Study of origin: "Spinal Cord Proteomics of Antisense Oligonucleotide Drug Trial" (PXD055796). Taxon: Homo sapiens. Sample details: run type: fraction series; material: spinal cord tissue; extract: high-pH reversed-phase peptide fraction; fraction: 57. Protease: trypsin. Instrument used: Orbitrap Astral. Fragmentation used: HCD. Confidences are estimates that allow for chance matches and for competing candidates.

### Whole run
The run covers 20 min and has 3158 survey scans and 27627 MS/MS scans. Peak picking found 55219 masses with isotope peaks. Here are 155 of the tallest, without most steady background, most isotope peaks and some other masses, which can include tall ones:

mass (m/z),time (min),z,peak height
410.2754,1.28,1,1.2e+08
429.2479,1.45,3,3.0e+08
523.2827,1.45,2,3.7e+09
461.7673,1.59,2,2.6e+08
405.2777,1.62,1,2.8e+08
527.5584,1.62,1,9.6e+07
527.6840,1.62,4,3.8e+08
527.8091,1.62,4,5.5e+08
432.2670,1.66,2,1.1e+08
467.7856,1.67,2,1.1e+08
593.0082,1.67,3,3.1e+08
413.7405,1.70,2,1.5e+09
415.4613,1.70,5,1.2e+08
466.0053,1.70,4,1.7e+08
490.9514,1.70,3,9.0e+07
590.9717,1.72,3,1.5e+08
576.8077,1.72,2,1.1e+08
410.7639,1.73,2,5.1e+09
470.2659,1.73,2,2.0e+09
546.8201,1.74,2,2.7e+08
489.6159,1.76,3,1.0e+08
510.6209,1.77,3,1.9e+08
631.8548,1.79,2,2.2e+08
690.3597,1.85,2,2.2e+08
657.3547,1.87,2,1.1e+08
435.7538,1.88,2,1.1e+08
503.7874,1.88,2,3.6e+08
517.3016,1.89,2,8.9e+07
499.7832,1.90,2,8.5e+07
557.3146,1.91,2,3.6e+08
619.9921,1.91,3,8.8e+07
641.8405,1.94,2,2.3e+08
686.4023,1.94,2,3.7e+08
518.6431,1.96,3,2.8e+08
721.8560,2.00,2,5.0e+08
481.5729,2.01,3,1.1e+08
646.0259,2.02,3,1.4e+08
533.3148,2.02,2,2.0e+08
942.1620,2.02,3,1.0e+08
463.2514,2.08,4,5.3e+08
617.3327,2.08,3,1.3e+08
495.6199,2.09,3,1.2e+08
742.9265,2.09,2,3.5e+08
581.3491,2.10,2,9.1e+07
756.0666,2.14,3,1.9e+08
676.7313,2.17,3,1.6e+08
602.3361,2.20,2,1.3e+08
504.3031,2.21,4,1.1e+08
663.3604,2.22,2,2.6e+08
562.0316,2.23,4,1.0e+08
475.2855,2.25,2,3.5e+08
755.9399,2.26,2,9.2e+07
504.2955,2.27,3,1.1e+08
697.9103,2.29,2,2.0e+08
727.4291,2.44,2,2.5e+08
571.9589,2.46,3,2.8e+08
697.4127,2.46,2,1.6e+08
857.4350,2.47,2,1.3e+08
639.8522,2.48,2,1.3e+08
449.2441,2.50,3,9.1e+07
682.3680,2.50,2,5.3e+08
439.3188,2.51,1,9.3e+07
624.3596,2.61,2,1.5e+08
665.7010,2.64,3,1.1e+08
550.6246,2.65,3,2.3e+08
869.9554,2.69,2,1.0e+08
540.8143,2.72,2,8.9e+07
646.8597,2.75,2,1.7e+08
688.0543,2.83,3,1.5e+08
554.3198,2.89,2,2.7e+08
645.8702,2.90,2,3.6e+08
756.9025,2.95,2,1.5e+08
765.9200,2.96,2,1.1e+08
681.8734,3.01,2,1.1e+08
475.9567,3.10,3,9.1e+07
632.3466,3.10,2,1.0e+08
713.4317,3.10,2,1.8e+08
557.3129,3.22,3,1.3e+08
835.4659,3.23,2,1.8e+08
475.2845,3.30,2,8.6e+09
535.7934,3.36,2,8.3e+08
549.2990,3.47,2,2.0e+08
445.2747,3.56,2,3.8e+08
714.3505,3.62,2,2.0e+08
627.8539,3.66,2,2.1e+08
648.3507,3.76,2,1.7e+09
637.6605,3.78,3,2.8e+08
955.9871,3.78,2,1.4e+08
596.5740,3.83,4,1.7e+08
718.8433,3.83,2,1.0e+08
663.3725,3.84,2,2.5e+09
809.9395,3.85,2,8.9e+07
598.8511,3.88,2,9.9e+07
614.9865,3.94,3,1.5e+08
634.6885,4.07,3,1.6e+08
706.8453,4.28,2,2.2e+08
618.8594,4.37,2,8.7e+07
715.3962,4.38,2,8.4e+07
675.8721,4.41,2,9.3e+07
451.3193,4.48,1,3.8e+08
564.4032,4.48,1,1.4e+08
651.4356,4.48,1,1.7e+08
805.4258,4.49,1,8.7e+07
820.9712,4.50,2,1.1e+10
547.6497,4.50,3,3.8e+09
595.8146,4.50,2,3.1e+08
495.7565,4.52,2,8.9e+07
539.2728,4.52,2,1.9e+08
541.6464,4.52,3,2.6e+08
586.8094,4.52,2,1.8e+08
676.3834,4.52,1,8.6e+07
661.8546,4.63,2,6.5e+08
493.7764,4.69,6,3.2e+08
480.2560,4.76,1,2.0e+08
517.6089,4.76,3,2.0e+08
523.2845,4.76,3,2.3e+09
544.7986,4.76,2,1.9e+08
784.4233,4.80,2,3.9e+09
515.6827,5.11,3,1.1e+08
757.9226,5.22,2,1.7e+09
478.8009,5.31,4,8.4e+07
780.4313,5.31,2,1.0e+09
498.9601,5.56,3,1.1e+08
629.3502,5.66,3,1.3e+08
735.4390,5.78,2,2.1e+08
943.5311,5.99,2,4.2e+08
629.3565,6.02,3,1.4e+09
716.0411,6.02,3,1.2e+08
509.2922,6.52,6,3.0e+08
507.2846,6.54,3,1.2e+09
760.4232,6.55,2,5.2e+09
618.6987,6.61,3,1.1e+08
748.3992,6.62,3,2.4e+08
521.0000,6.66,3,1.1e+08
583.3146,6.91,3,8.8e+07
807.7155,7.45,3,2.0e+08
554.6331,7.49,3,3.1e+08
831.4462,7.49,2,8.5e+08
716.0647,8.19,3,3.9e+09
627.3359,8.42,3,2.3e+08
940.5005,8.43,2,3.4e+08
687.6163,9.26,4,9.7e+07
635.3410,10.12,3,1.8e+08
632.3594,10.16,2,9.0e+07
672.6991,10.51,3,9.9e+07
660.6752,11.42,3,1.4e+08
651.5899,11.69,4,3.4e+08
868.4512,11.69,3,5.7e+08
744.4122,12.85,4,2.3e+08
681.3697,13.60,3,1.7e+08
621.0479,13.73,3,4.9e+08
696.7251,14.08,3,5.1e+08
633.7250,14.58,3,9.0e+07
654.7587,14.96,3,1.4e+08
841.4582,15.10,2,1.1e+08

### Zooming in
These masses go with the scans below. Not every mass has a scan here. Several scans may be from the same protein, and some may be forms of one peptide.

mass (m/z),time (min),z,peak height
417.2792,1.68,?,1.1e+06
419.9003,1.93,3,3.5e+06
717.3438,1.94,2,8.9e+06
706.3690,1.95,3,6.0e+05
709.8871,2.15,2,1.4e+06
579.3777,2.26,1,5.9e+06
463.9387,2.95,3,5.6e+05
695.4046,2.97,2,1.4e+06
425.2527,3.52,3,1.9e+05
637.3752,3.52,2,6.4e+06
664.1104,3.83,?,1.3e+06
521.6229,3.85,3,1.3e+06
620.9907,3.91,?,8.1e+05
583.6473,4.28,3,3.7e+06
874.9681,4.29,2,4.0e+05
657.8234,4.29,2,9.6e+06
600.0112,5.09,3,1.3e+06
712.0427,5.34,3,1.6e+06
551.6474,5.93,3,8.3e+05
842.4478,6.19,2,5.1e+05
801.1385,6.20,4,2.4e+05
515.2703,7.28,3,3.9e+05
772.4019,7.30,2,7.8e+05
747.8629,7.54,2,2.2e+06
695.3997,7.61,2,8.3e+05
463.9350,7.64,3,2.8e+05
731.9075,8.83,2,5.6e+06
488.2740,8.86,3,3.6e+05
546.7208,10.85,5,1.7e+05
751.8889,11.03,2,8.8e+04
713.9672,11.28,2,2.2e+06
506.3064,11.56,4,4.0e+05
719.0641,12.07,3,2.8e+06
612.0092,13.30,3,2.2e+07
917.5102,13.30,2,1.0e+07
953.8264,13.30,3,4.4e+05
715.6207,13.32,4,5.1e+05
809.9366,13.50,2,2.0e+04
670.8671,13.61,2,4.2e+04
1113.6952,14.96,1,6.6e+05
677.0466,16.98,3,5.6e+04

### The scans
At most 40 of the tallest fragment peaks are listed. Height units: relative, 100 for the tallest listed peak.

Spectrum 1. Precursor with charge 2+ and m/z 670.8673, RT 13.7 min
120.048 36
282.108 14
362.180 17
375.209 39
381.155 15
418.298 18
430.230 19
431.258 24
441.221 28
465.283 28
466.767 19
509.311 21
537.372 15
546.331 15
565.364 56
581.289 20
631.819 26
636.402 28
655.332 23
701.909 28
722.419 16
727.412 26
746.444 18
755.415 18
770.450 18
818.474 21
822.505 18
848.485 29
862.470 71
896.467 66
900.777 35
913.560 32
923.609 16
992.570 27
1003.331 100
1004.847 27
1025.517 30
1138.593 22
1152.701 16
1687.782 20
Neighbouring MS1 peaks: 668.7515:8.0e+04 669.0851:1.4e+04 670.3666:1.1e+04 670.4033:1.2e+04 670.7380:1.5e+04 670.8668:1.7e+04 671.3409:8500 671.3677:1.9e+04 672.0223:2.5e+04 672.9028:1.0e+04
Annotated peaks: 418.298 is b1+, 565.364 is b2+, 896.467 is b5+, 1025.517 is b6+, 1138.593 is b7+, 537.372 is a2+
Possible sequences:
* (+304.21)-IFDSEEILA	98%

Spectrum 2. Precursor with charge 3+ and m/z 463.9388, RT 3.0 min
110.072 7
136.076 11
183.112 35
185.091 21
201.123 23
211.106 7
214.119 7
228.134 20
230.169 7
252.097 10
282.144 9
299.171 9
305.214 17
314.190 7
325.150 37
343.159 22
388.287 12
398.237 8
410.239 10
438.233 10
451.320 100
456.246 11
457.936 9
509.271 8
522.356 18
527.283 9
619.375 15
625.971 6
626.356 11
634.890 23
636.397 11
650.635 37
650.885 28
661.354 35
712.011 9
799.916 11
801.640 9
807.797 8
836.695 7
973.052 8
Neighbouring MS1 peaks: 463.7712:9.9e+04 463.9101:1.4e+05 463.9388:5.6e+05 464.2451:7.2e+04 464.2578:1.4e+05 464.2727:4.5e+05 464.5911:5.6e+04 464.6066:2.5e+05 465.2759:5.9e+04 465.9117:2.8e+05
Annotated peaks: 451.320 is y1+, 522.356 is y2+, 636.397 is y3+, 343.159 is b3+, 456.246 is b4+, 527.283 is b5+, 626.356 is b6+, 619.375 is y3-NH3+, 211.106 is b2-H2O+, 325.150 is b3-H2O+, 438.233 is b4-H2O+, 509.271 is b5-H2O+, 201.123 is a2+, 457.936 is parent-H2O+++, 214.119 is internal VN, 228.134 is internal NL, 299.171 is internal NLA, 398.237 is internal VNLA, 305.214 is tag ion
Possible sequences:
* EVNLAVQNAK(+304.21)	99%

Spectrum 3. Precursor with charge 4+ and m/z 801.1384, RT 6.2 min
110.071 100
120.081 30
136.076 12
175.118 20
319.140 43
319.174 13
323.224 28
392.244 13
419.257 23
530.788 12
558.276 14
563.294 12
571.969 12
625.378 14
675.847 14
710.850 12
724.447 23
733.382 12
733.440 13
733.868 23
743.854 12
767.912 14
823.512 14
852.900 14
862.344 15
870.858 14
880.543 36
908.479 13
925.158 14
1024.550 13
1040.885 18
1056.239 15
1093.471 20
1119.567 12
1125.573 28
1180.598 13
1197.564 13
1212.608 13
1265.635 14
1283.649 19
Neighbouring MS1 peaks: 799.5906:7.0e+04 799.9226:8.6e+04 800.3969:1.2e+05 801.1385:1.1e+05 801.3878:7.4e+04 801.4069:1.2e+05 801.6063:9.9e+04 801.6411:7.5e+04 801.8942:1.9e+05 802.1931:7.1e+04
Annotated peaks: 175.118 is y1+, 625.378 is y5+, 724.447 is y6+, 823.512 is y7+, 880.543 is y8+, 571.969 is y15+++, 419.257 is b1+, 870.858 is b11++, 862.344 is b11-NH3++, 110.071 is imm H, 120.081 is imm F
Possible sequences:
* (+304.21)-NFQDFDC(+57.02)QEHDIETTHGVVHVTIR	90%

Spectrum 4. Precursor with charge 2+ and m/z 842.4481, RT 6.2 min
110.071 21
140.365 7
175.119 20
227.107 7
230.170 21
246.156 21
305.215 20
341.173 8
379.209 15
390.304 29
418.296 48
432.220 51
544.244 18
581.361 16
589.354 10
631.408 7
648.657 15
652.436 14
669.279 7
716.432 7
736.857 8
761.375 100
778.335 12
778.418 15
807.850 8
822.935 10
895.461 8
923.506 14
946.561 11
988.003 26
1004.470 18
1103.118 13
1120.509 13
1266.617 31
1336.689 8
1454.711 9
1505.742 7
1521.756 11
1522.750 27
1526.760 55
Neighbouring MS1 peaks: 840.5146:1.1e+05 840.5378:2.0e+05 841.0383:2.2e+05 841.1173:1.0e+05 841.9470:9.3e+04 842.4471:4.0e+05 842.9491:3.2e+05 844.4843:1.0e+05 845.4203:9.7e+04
Annotated peaks: 175.119 is y1+, 246.156 is y2+, 432.220 is y4+, 761.375 is y7+, 1004.470 is y9+, 1266.617 is y11+, 418.296 is b1+, 581.361 is b2+, 923.506 is b5+, 544.244 is y5-NH3+, 390.304 is a1+, 652.436 is a3+, 305.215 is tag ion
Possible sequences:
* (+304.21)-LYVQDSLEGEAR	99%

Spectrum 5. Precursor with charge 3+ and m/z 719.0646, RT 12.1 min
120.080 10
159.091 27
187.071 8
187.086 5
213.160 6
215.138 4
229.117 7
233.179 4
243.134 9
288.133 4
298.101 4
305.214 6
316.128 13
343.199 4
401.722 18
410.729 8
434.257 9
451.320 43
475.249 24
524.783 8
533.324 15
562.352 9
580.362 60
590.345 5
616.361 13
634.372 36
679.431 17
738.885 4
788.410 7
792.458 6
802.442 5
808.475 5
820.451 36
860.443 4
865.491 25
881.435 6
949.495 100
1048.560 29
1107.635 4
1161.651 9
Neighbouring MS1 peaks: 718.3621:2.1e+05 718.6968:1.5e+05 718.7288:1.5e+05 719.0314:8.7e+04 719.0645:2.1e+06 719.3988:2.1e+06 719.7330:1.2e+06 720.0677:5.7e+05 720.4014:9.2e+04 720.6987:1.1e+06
Annotated peaks: 451.320 is y1+, 580.362 is y2+, 679.431 is y3+, 808.475 is y4+, 865.491 is y5+, 434.257 is b1+, 533.324 is b2+, 634.372 is b3+, 820.451 is b4+, 949.495 is b5+, 1048.560 is b6+, 1161.651 is b7+, 562.352 is y2-H2O+, 616.361 is b3-H2O+, 802.442 is b4-H2O+, 792.458 is a4+, 187.071 is internal EG, 213.160 is internal VL, 215.138 is internal LE-CO, 229.117 is internal EV, 243.134 is internal LE, 288.133 is internal TW, 316.128 is internal WE, 159.091 is imm W, 305.214 is tag ion
Possible sequences:
* (+304.21)-EVTWEVLEGEVEK(+304.21)	99%

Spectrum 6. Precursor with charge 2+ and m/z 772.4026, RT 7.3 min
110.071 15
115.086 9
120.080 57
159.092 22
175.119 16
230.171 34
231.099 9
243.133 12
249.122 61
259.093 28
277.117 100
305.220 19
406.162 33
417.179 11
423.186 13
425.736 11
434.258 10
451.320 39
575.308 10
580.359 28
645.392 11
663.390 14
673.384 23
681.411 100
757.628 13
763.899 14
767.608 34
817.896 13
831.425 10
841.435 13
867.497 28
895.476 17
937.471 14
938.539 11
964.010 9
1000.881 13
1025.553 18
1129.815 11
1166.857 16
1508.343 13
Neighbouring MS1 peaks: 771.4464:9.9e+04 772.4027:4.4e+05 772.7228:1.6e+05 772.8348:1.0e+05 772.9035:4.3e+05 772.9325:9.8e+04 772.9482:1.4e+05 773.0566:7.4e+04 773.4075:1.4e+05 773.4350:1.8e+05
Annotated peaks: 451.320 is y1+, 580.359 is y2+, 681.411 is y3+, 867.497 is y4+, 938.539 is y5+, 1025.553 is y6+, 277.117 is b2+, 406.162 is b3+, 663.390 is y3-H2O+, 249.122 is a2+, 763.899 is parent-NH3++, 231.099 is internal TE, 243.133 is internal EL, 259.093 is internal EE, 417.179 is internal WTE, 120.080 is imm F, 159.092 is imm W
Possible sequences:
* FEELSAWTEK(+304.21)	99%

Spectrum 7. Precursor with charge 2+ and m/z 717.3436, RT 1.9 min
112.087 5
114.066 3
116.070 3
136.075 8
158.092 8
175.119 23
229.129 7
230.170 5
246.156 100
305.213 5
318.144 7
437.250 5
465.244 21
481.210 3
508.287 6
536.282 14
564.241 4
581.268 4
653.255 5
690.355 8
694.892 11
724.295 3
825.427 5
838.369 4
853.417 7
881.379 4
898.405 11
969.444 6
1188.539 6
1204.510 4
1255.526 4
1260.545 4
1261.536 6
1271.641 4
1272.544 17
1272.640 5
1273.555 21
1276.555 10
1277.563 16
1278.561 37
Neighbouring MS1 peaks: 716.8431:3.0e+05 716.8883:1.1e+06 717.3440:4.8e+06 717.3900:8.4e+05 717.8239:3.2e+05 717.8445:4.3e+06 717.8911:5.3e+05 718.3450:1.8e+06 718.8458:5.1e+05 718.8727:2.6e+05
Annotated peaks: 175.119 is y1+, 246.156 is y2+, 581.268 is y5+, 898.405 is y8+, 969.444 is y9+, 465.244 is b1+, 536.282 is b2+, 690.355 is b4+, 853.417 is b5+, 1188.539 is b8+, 158.092 is y1-NH3+, 229.129 is y2-NH3+, 564.241 is y5-NH3+, 881.379 is y8-NH3+, 437.250 is a1+, 508.287 is a2+, 825.427 is a5+, 318.144 is internal PGY, 481.210 is internal PGYY, 653.255 is internal PGYYGD, 112.087 is imm R-NH3, 136.075 is imm Y, 305.213 is tag ion
Possible sequences:
* (+304.21)-C(+57.02)APGYYGDAR	99%

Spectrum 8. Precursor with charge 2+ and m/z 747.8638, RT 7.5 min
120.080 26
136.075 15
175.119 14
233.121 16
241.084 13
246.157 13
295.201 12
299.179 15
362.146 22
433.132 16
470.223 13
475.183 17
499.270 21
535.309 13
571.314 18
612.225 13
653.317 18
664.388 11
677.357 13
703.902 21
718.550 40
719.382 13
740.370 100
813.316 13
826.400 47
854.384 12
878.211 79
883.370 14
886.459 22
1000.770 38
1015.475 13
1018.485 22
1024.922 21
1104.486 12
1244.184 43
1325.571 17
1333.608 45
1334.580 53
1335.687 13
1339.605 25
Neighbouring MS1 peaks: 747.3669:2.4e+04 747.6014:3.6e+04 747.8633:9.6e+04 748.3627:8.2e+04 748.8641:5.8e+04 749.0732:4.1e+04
Annotated peaks: 175.119 is y1+, 246.157 is y2+, 740.370 is y6+, 826.400 is b5+, 120.080 is imm F, 136.075 is imm Y
Possible sequences:
* (+304.21)-GDYDAFFEAR	90%

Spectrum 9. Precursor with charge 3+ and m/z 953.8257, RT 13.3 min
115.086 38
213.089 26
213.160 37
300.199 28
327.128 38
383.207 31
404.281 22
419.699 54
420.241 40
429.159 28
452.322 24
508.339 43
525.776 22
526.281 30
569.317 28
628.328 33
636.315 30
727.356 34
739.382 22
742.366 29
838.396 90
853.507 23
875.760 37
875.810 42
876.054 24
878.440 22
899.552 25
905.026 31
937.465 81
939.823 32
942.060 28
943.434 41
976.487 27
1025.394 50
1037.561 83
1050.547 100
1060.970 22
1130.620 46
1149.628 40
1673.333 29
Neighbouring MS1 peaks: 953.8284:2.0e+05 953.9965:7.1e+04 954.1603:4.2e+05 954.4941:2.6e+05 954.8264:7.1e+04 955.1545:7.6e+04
Annotated peaks: 508.339 is y2+, 1037.561 is y7+, 420.241 is b1+, 636.315 is b3+, 838.396 is b5+, 937.465 is b6+, 1050.547 is b7+, 1149.628 is b8+
Possible sequences:
* (+304.21)-DSEMAVIVQDTETVPSVMDGK(+304.21)	90%

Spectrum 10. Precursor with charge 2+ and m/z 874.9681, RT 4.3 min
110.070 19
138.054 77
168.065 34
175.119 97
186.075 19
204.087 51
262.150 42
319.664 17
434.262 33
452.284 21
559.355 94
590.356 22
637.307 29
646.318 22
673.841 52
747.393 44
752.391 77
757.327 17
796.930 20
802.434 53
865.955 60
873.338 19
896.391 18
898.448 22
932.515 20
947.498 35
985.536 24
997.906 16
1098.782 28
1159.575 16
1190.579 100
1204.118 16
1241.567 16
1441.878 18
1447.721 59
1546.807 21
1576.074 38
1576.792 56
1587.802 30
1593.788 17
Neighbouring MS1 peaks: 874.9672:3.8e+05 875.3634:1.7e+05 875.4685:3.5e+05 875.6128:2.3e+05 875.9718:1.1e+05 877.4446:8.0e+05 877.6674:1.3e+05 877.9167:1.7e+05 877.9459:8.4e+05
Annotated peaks: 175.119 is y1+, 559.355 is y5+, 947.498 is y8+, 1159.575 is y10+, 434.262 is b1+, 590.356 is b2+, 802.434 is b4+, 1190.579 is b7+, 646.318 is b8++, 752.391 is b10++, 637.307 is b8-H2O++, 865.955 is parent-H2O++
Possible sequences:
* (+304.21)-ERPDC(+57.02)LDTVLAR	99%

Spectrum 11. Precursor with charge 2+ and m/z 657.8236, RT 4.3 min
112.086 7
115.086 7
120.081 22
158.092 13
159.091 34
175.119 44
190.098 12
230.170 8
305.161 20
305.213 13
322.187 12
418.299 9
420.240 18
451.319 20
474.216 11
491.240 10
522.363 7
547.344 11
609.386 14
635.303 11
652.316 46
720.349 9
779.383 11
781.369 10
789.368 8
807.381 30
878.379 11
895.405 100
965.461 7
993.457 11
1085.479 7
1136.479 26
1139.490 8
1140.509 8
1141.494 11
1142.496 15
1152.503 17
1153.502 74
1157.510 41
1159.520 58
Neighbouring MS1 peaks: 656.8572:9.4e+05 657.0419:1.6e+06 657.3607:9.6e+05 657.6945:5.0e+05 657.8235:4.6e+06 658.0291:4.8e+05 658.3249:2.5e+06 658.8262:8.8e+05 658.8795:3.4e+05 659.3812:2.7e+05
Annotated peaks: 175.119 is y1+, 322.187 is y2+, 652.316 is y5+, 781.369 is y6+, 895.405 is y7+, 420.240 is b1+, 720.349 is b4+, 807.381 is b5+, 993.457 is b6+, 1140.509 is b7+, 158.092 is y1-NH3+, 305.161 is y2-NH3+, 491.240 is y3-NH3+, 635.303 is y5-NH3+, 878.379 is y7-NH3+, 789.368 is b5-H2O+, 779.383 is a5+, 965.461 is a6+, 112.086 is imm R-NH3, 120.081 is imm F, 159.091 is imm W, 305.213 is tag ion
Possible sequences:
* (+304.21)-DNEGSWFR	99%

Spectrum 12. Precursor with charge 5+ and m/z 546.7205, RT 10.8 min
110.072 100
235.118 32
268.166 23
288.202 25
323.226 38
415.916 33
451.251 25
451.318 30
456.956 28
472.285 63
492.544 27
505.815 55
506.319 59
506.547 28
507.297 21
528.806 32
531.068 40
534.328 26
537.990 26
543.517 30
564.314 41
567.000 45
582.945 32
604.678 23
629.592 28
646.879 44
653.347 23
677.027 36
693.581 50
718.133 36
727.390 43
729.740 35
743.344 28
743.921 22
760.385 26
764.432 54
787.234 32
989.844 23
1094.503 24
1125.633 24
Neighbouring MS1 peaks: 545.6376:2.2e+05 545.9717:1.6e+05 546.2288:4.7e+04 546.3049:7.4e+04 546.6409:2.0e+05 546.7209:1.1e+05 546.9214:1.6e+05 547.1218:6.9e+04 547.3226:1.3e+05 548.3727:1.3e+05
Annotated peaks: 288.202 is y2+, 564.314 is y4+, 764.432 is y6+, 451.251 is y7++, 505.815 is b3++, 472.285 is b7+++, 110.072 is imm H, 506.319 is b3++ M+1
Possible sequences:
* (+304.21)-WSK(+304.21)PHVATLSLHSLFELR	90%

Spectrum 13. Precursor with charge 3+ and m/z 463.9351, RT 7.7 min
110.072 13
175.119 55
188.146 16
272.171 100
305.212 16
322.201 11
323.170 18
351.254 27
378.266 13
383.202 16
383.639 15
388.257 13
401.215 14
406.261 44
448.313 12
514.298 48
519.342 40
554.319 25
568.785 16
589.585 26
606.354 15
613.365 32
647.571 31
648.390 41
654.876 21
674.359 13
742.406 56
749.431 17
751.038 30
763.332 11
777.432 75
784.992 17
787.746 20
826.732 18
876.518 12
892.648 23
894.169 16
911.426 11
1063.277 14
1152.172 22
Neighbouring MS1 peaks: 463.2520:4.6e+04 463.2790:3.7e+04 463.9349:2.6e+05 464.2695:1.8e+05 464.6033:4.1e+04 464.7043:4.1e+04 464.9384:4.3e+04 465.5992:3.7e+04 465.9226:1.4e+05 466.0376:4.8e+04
Annotated peaks: 175.119 is y1+, 272.171 is y2+, 401.215 is y3+, 514.298 is y4+, 613.365 is y5+, 742.406 is y6+, 406.261 is b1+, 519.342 is b2+, 648.390 is b3+, 777.432 is b4+, 383.202 is y3-H2O+, 378.266 is a1+, 749.431 is a4+, 305.212 is tag ion
Possible sequences:
* (+304.21)-TLEEVLEPR	99%

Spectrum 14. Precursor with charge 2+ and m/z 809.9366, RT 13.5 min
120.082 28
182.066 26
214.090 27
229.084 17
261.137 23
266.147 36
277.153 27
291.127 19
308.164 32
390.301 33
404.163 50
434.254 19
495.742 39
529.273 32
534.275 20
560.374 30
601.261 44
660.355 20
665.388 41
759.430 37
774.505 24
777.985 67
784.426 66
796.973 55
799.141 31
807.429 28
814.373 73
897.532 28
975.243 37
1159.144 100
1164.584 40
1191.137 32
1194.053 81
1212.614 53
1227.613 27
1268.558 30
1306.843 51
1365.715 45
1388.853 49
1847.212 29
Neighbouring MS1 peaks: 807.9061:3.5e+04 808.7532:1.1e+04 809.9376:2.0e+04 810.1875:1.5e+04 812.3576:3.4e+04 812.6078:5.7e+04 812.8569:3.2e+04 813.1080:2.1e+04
Annotated peaks: no assignments
Possible sequences: none found

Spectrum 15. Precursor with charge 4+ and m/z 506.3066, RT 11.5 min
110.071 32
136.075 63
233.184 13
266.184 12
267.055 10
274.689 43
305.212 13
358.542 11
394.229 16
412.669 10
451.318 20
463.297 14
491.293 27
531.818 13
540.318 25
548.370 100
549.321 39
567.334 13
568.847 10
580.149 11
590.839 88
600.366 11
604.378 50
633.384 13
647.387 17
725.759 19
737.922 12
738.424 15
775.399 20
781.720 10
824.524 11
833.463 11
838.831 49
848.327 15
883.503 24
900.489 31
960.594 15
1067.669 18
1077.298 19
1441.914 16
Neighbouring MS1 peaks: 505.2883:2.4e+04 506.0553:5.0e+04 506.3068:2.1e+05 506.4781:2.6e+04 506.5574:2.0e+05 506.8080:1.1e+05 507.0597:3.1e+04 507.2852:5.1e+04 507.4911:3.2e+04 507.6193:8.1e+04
Annotated peaks: 451.318 is y1+, 548.370 is y2+, 274.689 is y2++, 824.524 is y4+, 531.818 is y6++, 567.334 is y7++, 491.293 is b1+, 604.378 is b2+, 960.594 is b6+, 549.321 is b7++, 737.922 is b10++, 540.318 is b7-H2O++, 590.839 is b8-H2O++, 647.387 is b9-H2O++, 463.297 is a1+, 110.071 is imm H, 136.075 is imm Y, 305.212 is tag ion, 738.424 is b10++ M+1
Possible sequences:
* (+304.21)-WILTAAHTIYPK(+304.21)	50%
* (+304.21)-WILTAAHTLYPK(+304.21)	50%
The sequence fits with Ile and with Leu.

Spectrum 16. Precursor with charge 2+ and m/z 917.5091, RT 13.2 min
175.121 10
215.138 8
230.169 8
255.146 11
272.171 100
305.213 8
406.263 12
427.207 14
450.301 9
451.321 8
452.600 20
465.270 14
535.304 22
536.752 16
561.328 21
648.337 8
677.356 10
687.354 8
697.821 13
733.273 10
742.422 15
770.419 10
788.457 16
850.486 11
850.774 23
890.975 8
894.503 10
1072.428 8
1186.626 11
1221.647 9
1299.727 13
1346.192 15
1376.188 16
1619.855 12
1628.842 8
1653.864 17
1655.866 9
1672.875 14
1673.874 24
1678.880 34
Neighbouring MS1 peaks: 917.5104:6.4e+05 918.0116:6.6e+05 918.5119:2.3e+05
Against scan 13, this peptide measures about 444.22 Da heavier. Recurring here: that scan's b1+, y1+, y2+ and y6+. Moved by the same mass: scan 13's b4+ to 1221.647 (b8+ here).
Annotated peaks: 175.121 is y1+, 272.171 is y2+, 742.422 is y6+, 1186.626 is y10+, 1299.727 is y11+, 406.263 is b1+, 535.304 is b2+, 850.486 is b5+, 1221.647 is b8+, 255.146 is y2-NH3+, 305.213 is tag ion
Possible sequences:
* (+304.21)-TELTTLEEVLEPR	99%

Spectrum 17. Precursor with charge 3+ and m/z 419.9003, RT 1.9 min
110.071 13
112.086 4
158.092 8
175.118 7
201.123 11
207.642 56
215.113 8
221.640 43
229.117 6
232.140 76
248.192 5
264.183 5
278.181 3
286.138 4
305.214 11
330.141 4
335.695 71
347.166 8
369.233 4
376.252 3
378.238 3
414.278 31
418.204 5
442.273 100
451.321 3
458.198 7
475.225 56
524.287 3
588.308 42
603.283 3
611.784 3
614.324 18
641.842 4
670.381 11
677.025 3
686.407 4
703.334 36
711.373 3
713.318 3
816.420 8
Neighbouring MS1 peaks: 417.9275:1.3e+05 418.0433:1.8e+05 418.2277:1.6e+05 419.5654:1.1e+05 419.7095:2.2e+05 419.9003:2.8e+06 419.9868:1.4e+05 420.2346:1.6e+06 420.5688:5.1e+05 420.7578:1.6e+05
Annotated peaks: 175.118 is y1+, 232.140 is y2+, 347.166 is y3+, 418.204 is y4+, 475.225 is y5+, 588.308 is y6+, 703.334 is y7+, 816.420 is y8+, 442.273 is b1+, 221.640 is b1++, 278.181 is b2++, 670.381 is b3+, 335.695 is b3++, 158.092 is y1-NH3+, 215.113 is y2-NH3+, 330.141 is y3-NH3+, 458.198 is y5-NH3+, 414.278 is a1+, 201.123 is internal ID-CO, 229.117 is internal ID, 286.138 is internal DIG, 110.071 is imm H, 112.086 is imm R-NH3, 305.214 is tag ion
Possible sequences:
* (+304.21)-HIDIGADGR	99%

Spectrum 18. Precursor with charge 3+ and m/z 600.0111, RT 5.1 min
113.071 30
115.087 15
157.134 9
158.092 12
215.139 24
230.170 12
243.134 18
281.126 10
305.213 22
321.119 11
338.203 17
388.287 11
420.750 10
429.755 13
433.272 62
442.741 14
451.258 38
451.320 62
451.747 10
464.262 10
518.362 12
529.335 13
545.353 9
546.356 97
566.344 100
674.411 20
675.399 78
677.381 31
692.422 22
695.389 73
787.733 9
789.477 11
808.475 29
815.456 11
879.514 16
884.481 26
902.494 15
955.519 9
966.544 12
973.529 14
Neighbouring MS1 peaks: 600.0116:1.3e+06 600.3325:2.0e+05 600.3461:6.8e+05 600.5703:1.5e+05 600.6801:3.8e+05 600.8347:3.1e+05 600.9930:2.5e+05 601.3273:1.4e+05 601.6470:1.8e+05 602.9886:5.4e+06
Annotated peaks: 451.320 is y1+, 566.344 is y2+, 695.389 is y3+, 808.475 is y4+, 879.514 is y5+, 966.544 is y6+, 433.272 is b1+, 546.356 is b2+, 675.399 is b3+, 677.381 is y3-H2O+, 529.335 is b2-NH3+, 815.456 is b4-NH3+, 902.494 is b5-NH3+, 451.258 is b5-H2O++, 451.747 is b5-NH3++, 973.529 is b6-NH3+, 518.362 is a2+, 215.139 is internal LE-CO, 243.134 is internal LE, 305.213 is tag ion
Possible sequences:
* (+304.21)-QLER(+0.98)SALEDK(+304.21)	90%

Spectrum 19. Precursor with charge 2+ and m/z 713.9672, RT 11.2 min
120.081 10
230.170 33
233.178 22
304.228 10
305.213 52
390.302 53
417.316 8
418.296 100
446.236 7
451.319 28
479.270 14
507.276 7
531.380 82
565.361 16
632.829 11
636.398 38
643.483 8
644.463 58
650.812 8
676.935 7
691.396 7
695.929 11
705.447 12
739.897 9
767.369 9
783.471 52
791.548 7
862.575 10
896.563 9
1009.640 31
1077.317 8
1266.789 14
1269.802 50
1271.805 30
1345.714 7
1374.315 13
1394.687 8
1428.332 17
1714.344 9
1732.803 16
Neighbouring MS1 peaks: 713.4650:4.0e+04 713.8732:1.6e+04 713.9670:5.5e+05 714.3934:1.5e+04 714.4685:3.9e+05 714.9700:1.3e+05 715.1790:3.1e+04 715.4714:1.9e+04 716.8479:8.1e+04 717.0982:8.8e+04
Annotated peaks: 451.319 is y1+, 565.361 is y2+, 636.398 is y3+, 783.471 is y4+, 896.563 is y5+, 1009.640 is y6+, 418.296 is b1+, 531.380 is b2+, 644.463 is b3+, 791.548 is b4+, 862.575 is b5+, 390.302 is a1+, 705.447 is parent-NH3++, 446.236 is internal IFAN, 120.081 is imm F, 305.213 is tag ion
Possible sequences:
* (+304.21)-LLIFANK(+304.21)	35%
* (+304.21)-LLLFANK(+304.21)	30%
* (+304.21)-ILIFANK(+304.21)	30%
The sequence fits with Ile and with Leu.

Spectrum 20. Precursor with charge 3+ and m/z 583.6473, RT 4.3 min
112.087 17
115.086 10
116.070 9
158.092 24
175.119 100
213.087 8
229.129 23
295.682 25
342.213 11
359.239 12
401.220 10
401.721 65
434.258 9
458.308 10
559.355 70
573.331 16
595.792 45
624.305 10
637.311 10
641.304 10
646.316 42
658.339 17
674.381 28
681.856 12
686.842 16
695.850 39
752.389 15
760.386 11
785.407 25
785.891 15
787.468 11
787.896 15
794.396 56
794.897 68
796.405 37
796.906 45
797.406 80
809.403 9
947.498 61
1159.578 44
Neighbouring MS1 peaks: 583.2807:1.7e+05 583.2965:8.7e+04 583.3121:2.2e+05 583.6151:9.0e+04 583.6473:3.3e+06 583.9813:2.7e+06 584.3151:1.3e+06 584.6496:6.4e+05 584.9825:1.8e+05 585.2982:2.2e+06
The same neutral mass as scan 10, at another charge and at about the same time. The peaks in common include scan 10's b1+, b8++, b10++, y1+, y5+, y8+ and y10+.
Annotated peaks: 175.119 is y1+, 359.239 is y3+, 458.308 is y4+, 559.355 is y5+, 674.381 is y6+, 787.468 is y7+, 947.498 is y8+, 1159.578 is y10+, 658.339 is y11++, 434.258 is b1+, 295.682 is b2++, 401.721 is b4++, 595.792 is b7++, 646.316 is b8++, 695.850 is b9++, 752.389 is b10++, 158.092 is y1-NH3+, 229.129 is y2-NH3+, 342.213 is y3-NH3+, 573.331 is b2-NH3+, 785.407 is b4-NH3+, 637.311 is b8-H2O++, 686.842 is b9-H2O++, 213.087 is internal PD, 112.087 is imm R-NH3
Possible sequences:
* (+304.21)-ERPDC(+57.02)LDTVLAR	99%

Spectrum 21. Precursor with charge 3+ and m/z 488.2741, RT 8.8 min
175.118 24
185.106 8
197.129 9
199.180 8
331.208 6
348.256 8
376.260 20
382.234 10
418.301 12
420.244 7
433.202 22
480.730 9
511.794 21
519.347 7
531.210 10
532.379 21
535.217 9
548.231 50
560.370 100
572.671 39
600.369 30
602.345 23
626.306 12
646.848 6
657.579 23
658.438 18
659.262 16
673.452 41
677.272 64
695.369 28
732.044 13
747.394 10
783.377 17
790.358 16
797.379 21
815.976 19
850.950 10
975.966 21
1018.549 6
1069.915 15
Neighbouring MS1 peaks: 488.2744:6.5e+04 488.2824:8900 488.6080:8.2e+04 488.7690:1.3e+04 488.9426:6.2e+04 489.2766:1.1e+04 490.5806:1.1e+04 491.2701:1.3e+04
Annotated peaks: 175.118 is y1+, 433.202 is y3+, 548.231 is y4+, 677.272 is y5+, 790.358 is y6+, 560.370 is b3+, 673.452 is b4+, 659.262 is y5-H2O+, 348.256 is a1+, 532.379 is a3+
Possible sequences:
* (+304.21)-ALALLEDEER	98%

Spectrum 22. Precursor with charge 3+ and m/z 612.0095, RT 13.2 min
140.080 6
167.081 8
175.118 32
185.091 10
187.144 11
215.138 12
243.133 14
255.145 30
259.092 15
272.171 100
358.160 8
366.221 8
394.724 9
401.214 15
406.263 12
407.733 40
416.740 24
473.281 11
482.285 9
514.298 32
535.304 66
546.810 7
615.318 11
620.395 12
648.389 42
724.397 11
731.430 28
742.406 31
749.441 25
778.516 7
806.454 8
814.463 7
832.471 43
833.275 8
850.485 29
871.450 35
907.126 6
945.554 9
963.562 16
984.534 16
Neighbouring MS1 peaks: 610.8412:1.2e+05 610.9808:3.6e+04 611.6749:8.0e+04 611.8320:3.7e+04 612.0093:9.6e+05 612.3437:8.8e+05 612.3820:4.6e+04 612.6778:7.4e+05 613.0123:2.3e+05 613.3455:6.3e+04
Same neutral mass as scan 16, in a different charge state and at about the same time. The peaks in common include that scan's b1+, b2+, b5+, y1+, y2+ and y6+.
Annotated peaks: 175.118 is y1+, 272.171 is y2+, 401.214 is y3+, 514.298 is y4+, 742.406 is y6+, 871.450 is y7+, 984.534 is y8+, 406.263 is b1+, 535.304 is b2+, 648.389 is b3+, 749.441 is b4+, 850.485 is b5+, 963.562 is b6+, 255.145 is y2-NH3+, 724.397 is y6-H2O+, 731.430 is b4-H2O+, 832.471 is b5-H2O+, 945.554 is b6-H2O+, 620.395 is a3+, 187.144 is internal LT-CO, 215.138 is internal LT, 243.133 is internal EL, 259.092 is internal EE, 358.160 is internal EEV
Possible sequences:
* (+304.21)-TELTTLEEVLEPR	99%

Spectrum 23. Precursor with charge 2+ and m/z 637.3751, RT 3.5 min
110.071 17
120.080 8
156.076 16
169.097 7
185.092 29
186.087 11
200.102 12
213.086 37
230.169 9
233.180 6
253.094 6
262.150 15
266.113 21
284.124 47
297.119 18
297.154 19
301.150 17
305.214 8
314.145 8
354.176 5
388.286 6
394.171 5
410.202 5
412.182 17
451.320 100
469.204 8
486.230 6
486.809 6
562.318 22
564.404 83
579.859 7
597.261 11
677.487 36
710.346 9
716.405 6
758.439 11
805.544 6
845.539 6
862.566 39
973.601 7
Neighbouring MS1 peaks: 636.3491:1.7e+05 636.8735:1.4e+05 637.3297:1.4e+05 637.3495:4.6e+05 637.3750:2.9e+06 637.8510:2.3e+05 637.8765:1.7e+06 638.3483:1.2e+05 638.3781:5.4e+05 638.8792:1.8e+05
Annotated peaks: 451.320 is y1+, 564.404 is y2+, 677.487 is y3+, 805.544 is y4+, 862.566 is y5+, 579.859 is y8++, 213.086 is b2+, 284.124 is b3+, 412.182 is b4+, 469.204 is b5+, 597.261 is b6+, 710.346 is b7+, 845.539 is y5-NH3+, 973.601 is y6-NH3+, 266.113 is b3-H2O+, 394.171 is b4-H2O+, 185.092 is a2+, 169.097 is internal PA, 186.087 is internal QG, 200.102 is internal AQ, 297.154 is internal PAQ, 314.145 is internal QGQ, 354.176 is internal PAQG, 305.214 is tag ion
Possible sequences:
* DPAQGQLLK(+304.21)	99%

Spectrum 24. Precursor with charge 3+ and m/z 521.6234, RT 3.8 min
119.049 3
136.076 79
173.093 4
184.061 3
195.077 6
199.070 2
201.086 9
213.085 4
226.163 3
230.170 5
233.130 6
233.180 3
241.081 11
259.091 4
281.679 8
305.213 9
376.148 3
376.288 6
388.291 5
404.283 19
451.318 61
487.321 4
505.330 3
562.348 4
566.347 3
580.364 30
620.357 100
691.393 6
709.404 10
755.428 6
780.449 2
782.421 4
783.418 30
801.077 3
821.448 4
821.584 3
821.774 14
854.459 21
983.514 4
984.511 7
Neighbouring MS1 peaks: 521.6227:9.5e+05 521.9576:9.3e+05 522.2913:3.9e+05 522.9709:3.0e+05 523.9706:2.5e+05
Annotated peaks: 451.318 is y1+, 226.163 is y1++, 580.364 is y2+, 709.404 is y3+, 780.449 is y4+, 404.283 is b1+, 505.330 is b2+, 620.357 is b3+, 783.418 is b4+, 854.459 is b5+, 983.514 is b6+, 562.348 is y2-H2O+, 281.679 is y2-H2O++, 691.393 is y3-H2O+, 487.321 is b2-H2O+, 376.288 is a1+, 755.428 is a4+, 173.093 is internal AE-CO, 201.086 is internal AE, 241.081 is internal EE-H2O, 259.091 is internal EE, 136.076 is imm Y, 305.213 is tag ion
Possible sequences:
* (+304.21)-VTDYAEEK(+304.21)	99%

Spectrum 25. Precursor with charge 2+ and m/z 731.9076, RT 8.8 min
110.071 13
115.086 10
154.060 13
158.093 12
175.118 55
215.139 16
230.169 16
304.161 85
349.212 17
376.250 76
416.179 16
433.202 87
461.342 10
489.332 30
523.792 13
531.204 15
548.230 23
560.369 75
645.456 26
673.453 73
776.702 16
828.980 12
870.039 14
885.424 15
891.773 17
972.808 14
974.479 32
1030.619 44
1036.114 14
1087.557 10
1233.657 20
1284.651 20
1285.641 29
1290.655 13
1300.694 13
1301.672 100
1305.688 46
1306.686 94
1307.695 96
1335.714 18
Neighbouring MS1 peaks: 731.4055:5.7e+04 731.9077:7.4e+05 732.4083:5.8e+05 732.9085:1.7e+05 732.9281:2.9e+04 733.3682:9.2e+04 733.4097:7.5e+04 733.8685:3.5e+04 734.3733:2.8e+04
The same neutral mass as scan 21, at another charge and at about the same time. Recurring here: scan 21's b3+, b4+, y1+, y3+ and y4+.
Annotated peaks: 175.118 is y1+, 304.161 is y2+, 433.202 is y3+, 548.230 is y4+, 974.479 is y8+, 1087.557 is y9+, 376.250 is b1+, 489.332 is b2+, 560.369 is b3+, 673.453 is b4+, 158.093 is y1-NH3+, 416.179 is y3-NH3+, 531.204 is y4-NH3+, 885.424 is y7-H2O+, 461.342 is a2+, 645.456 is a4+
Possible sequences:
* (+304.21)-ALALLEDEER	99%

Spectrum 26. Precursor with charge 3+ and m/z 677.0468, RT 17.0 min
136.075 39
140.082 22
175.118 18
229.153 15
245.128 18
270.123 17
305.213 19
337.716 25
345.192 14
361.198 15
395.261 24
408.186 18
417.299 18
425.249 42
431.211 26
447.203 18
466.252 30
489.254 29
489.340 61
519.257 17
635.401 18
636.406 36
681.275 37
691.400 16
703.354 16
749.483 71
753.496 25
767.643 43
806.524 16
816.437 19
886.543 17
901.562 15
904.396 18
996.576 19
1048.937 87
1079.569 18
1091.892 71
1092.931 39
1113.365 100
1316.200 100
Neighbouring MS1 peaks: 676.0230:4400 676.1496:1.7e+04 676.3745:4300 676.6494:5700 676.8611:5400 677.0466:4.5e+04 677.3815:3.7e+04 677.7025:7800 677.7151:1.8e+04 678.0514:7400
Annotated peaks: 175.118 is y1+, 361.198 is y2+, 489.254 is y3+, 245.128 is y3++, 703.354 is y5+, 816.437 is y6+, 489.340 is b2+, 636.406 is b3+, 749.483 is b4+, 136.075 is imm Y, 305.213 is tag ion
Possible sequences:
* (+304.21)-IAFLPFGYLVDQWR	99%

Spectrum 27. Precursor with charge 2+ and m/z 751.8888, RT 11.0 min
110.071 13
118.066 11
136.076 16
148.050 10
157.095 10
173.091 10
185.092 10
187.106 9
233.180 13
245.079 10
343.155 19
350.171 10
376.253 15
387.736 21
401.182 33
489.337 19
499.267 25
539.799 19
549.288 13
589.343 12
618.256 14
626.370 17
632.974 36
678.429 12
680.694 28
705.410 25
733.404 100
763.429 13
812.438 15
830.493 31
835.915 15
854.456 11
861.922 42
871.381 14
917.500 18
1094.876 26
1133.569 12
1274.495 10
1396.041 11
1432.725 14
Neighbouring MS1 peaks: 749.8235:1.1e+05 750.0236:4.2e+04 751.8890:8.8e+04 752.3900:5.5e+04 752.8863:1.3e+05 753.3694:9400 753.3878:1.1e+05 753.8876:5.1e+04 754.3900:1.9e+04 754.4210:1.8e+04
Annotated peaks: 376.253 is b1+, 489.337 is b2+, 733.404 is b4+, 917.500 is b6+, 812.438 is b5-H2O+, 1133.569 is b8-H2O+, 705.410 is a4+, 136.076 is imm Y
Possible sequences:
* (+304.21)-AIDEPSFSVAY	45%
* none of these	55%

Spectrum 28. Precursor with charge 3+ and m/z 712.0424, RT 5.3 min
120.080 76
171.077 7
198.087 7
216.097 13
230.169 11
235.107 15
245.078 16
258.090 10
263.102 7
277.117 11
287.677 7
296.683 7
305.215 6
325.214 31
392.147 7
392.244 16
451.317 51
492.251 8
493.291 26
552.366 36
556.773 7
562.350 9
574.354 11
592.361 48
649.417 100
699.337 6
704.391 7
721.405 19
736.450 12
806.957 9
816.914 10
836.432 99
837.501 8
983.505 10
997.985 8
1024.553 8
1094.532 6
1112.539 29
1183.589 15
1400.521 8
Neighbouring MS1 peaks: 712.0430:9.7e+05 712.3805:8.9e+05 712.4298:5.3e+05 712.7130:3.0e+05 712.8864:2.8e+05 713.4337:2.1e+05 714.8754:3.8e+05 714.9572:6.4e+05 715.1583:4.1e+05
Annotated peaks: 451.317 is y1+, 552.366 is y2+, 649.417 is y3+, 325.214 is y3++, 736.450 is y4+, 837.501 is y5+, 392.244 is b1+, 493.291 is b2+, 592.361 is b3+, 721.405 is b4+, 836.432 is b5+, 983.505 is b6+, 1112.539 is b7+, 1183.589 is b8+, 574.354 is b3-H2O+, 1094.532 is b7-H2O+, 198.087 is internal NT-H2O, 216.097 is internal NT, 235.107 is internal DF-CO, 245.078 is internal ED, 263.102 is internal DF, 277.117 is internal FE, 392.147 is internal EDF, 120.080 is imm F, 305.215 is tag ion
Possible sequences:
* (+304.21)-STVEDFEANTSPTK(+304.21)	99%

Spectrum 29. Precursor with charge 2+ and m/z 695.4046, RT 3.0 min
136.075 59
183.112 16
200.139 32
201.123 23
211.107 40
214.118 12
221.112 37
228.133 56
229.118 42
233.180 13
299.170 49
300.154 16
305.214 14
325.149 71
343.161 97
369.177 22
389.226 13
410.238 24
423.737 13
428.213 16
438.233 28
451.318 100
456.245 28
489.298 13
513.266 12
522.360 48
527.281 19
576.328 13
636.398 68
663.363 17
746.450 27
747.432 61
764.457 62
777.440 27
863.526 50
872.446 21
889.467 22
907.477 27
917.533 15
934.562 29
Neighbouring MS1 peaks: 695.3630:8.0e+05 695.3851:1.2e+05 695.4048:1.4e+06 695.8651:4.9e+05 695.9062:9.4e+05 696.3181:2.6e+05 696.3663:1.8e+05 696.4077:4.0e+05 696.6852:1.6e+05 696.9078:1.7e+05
The same neutral mass as scan 2, at another charge and at about the same time. Shared peaks include that scan's b3+, b4+, b5+, y1+, y2+ and y3+.
Annotated peaks: 451.318 is y1+, 522.360 is y2+, 636.398 is y3+, 764.457 is y4+, 863.526 is y5+, 934.562 is y6+, 229.118 is b2+, 343.161 is b3+, 456.245 is b4+, 527.281 is b5+, 746.450 is y4-H2O+, 747.432 is y4-NH3+, 917.533 is y6-NH3+, 211.107 is b2-H2O+, 325.149 is b3-H2O+, 438.233 is b4-H2O+, 201.123 is a2+, 200.139 is internal NL-CO, 214.118 is internal VN, 228.133 is internal NL, 299.170 is internal NLA, 305.214 is tag ion
Possible sequences:
* EVNLAVQNAK(+304.21)	99%

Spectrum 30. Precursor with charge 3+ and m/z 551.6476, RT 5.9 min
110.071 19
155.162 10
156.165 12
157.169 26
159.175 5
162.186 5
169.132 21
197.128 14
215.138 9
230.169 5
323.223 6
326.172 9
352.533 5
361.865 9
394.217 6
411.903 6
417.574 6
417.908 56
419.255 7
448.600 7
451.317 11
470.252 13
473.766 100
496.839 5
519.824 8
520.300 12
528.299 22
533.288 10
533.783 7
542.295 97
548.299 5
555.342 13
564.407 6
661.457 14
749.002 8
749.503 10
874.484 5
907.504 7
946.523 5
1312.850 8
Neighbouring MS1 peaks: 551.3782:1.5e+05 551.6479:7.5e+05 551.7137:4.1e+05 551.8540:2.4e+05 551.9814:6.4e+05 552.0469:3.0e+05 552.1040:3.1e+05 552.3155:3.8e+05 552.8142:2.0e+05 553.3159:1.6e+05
Annotated peaks: no assignments
Possible sequences: unidentified

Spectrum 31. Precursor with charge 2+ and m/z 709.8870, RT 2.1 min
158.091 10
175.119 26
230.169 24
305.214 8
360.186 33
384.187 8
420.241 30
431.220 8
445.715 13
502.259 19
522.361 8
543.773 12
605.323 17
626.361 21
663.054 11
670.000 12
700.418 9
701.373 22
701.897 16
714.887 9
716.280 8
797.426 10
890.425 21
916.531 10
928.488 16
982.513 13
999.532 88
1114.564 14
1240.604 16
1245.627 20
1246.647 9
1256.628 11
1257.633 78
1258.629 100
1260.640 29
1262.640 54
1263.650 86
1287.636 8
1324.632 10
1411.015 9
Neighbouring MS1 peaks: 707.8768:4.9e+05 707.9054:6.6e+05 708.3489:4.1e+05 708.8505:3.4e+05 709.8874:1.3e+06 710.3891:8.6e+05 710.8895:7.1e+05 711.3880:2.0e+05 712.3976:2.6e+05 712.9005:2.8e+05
Annotated peaks: 175.119 is y1+, 700.418 is y6+, 928.488 is y8+, 999.532 is y9+, 420.241 is b1+, 605.323 is b3+, 890.425 is b6+, 158.091 is y1-NH3+, 626.361 is y5-NH3+, 797.426 is y7-NH3+, 982.513 is y9-NH3+, 1114.564 is b8-NH3+, 701.373 is parent-NH3++, 305.214 is tag ion
Possible sequences:
* (+304.21)-DANNGNLQLR	99%

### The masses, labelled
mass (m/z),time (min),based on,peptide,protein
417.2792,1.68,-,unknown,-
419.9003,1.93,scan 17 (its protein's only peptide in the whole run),(+304.21)-HIDIGADGR,HNRNPH3 (rests on one peptide)
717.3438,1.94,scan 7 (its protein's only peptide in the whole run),(+304.21)-C(+57.02)APGYYGDAR,LAMA4 (rests on one peptide)
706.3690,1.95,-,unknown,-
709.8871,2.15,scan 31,(+304.21)-DANNGNLQLR,SSB
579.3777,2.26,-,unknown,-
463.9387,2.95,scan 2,EVNLAVQNAK(+304.21),ALDH9A1
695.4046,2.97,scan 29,EVNLAVQNAK(+304.21),ALDH9A1
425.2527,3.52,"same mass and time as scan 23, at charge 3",DPAQGQLLK(+304.21),GPD1
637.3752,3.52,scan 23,DPAQGQLLK(+304.21),GPD1
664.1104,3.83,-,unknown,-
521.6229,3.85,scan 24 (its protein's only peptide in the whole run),(+304.21)-VTDYAEEK(+304.21),HYPK (rests on one peptide)
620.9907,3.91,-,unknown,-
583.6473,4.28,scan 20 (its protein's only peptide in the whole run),(+304.21)-ERPDC(+57.02)LDTVLAR,VPS18 (rests on one peptide)
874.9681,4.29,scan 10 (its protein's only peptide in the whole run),(+304.21)-ERPDC(+57.02)LDTVLAR,VPS18 (rests on one peptide)
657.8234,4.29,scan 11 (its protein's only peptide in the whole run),(+304.21)-DNEGSWFR,NIPSNAP1 (rests on one peptide)
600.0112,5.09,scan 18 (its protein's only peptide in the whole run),(+304.21)-QLER(+0.98)SALEDK(+304.21),METAP2 (rests on one peptide)
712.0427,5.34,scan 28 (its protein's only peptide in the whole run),(+304.21)-STVEDFEANTSPTK(+304.21),FAM171B (rests on one peptide)
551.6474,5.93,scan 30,unknown,-
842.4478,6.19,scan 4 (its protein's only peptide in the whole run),(+304.21)-LYVQDSLEGEAR,PREP (rests on one peptide)
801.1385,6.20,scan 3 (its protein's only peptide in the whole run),(+304.21)-NFQDFDC(+57.02)QEHDIETTHGVVHVTIR,NDRG3 (rests on one peptide)
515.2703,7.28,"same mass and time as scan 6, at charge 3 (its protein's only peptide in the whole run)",FEELSAWTEK(+304.21),OPTN (rests on one peptide)
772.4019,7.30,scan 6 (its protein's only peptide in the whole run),FEELSAWTEK(+304.21),OPTN (rests on one peptide)
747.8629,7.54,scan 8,(+304.21)-GDYDAFFEAR,SH3BGRL
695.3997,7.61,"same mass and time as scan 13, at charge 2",(+304.21)-TLEEVLEPR,TTYH1
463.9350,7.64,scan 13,(+304.21)-TLEEVLEPR,TTYH1
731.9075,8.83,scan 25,(+304.21)-ALALLEDEER,ESYT2
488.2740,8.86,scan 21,(+304.21)-ALALLEDEER,ESYT2
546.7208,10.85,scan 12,(+304.21)-WSK(+304.21)PHVATLSLHSLFELR,SLC4A4
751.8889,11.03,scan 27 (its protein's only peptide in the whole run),(+304.21)-AIDEPSFSVAY (only a guess),"EIF4G3, if the peptide is right (rests on one peptide)"
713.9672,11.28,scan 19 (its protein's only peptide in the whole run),(+304.21)-LLIFANK(+304.21) (I or L uncertain),TRIM23 (or a close relative) (rests on one peptide)
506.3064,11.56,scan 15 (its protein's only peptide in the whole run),(+304.21)-WILTAAHTIYPK(+304.21) (I or L uncertain),C1RL (or a close relative) (rests on one peptide)
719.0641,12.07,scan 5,(+304.21)-EVTWEVLEGEVEK(+304.21),SSB
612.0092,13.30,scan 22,(+304.21)-TELTTLEEVLEPR,TTYH1
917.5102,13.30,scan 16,(+304.21)-TELTTLEEVLEPR,TTYH1
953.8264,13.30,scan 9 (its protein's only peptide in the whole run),(+304.21)-DSEMAVIVQDTETVPSVMDGK(+304.21),PLD1 (rests on one peptide)
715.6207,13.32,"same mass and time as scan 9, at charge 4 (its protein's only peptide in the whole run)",(+304.21)-DSEMAVIVQDTETVPSVMDGK(+304.21),PLD1 (rests on one peptide)
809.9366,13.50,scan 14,unknown,-
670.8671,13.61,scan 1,(+304.21)-IFDSEEILA,NARS1
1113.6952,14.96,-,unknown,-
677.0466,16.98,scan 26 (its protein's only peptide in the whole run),(+304.21)-IAFLPFGYLVDQWR,ACE (rests on one peptide)

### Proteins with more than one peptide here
- Scans 5 and 31: 2 peptides of Lupus La protein (SSB, P05455). These scans cover residues 288-297 and 300-312 of its 408 residues.
- Scans 13, 16 and 22: 2 peptides of Protein tweety homolog 1 (TTYH1, Q9H313). These scans cover residues 153-165 of its 450 residues.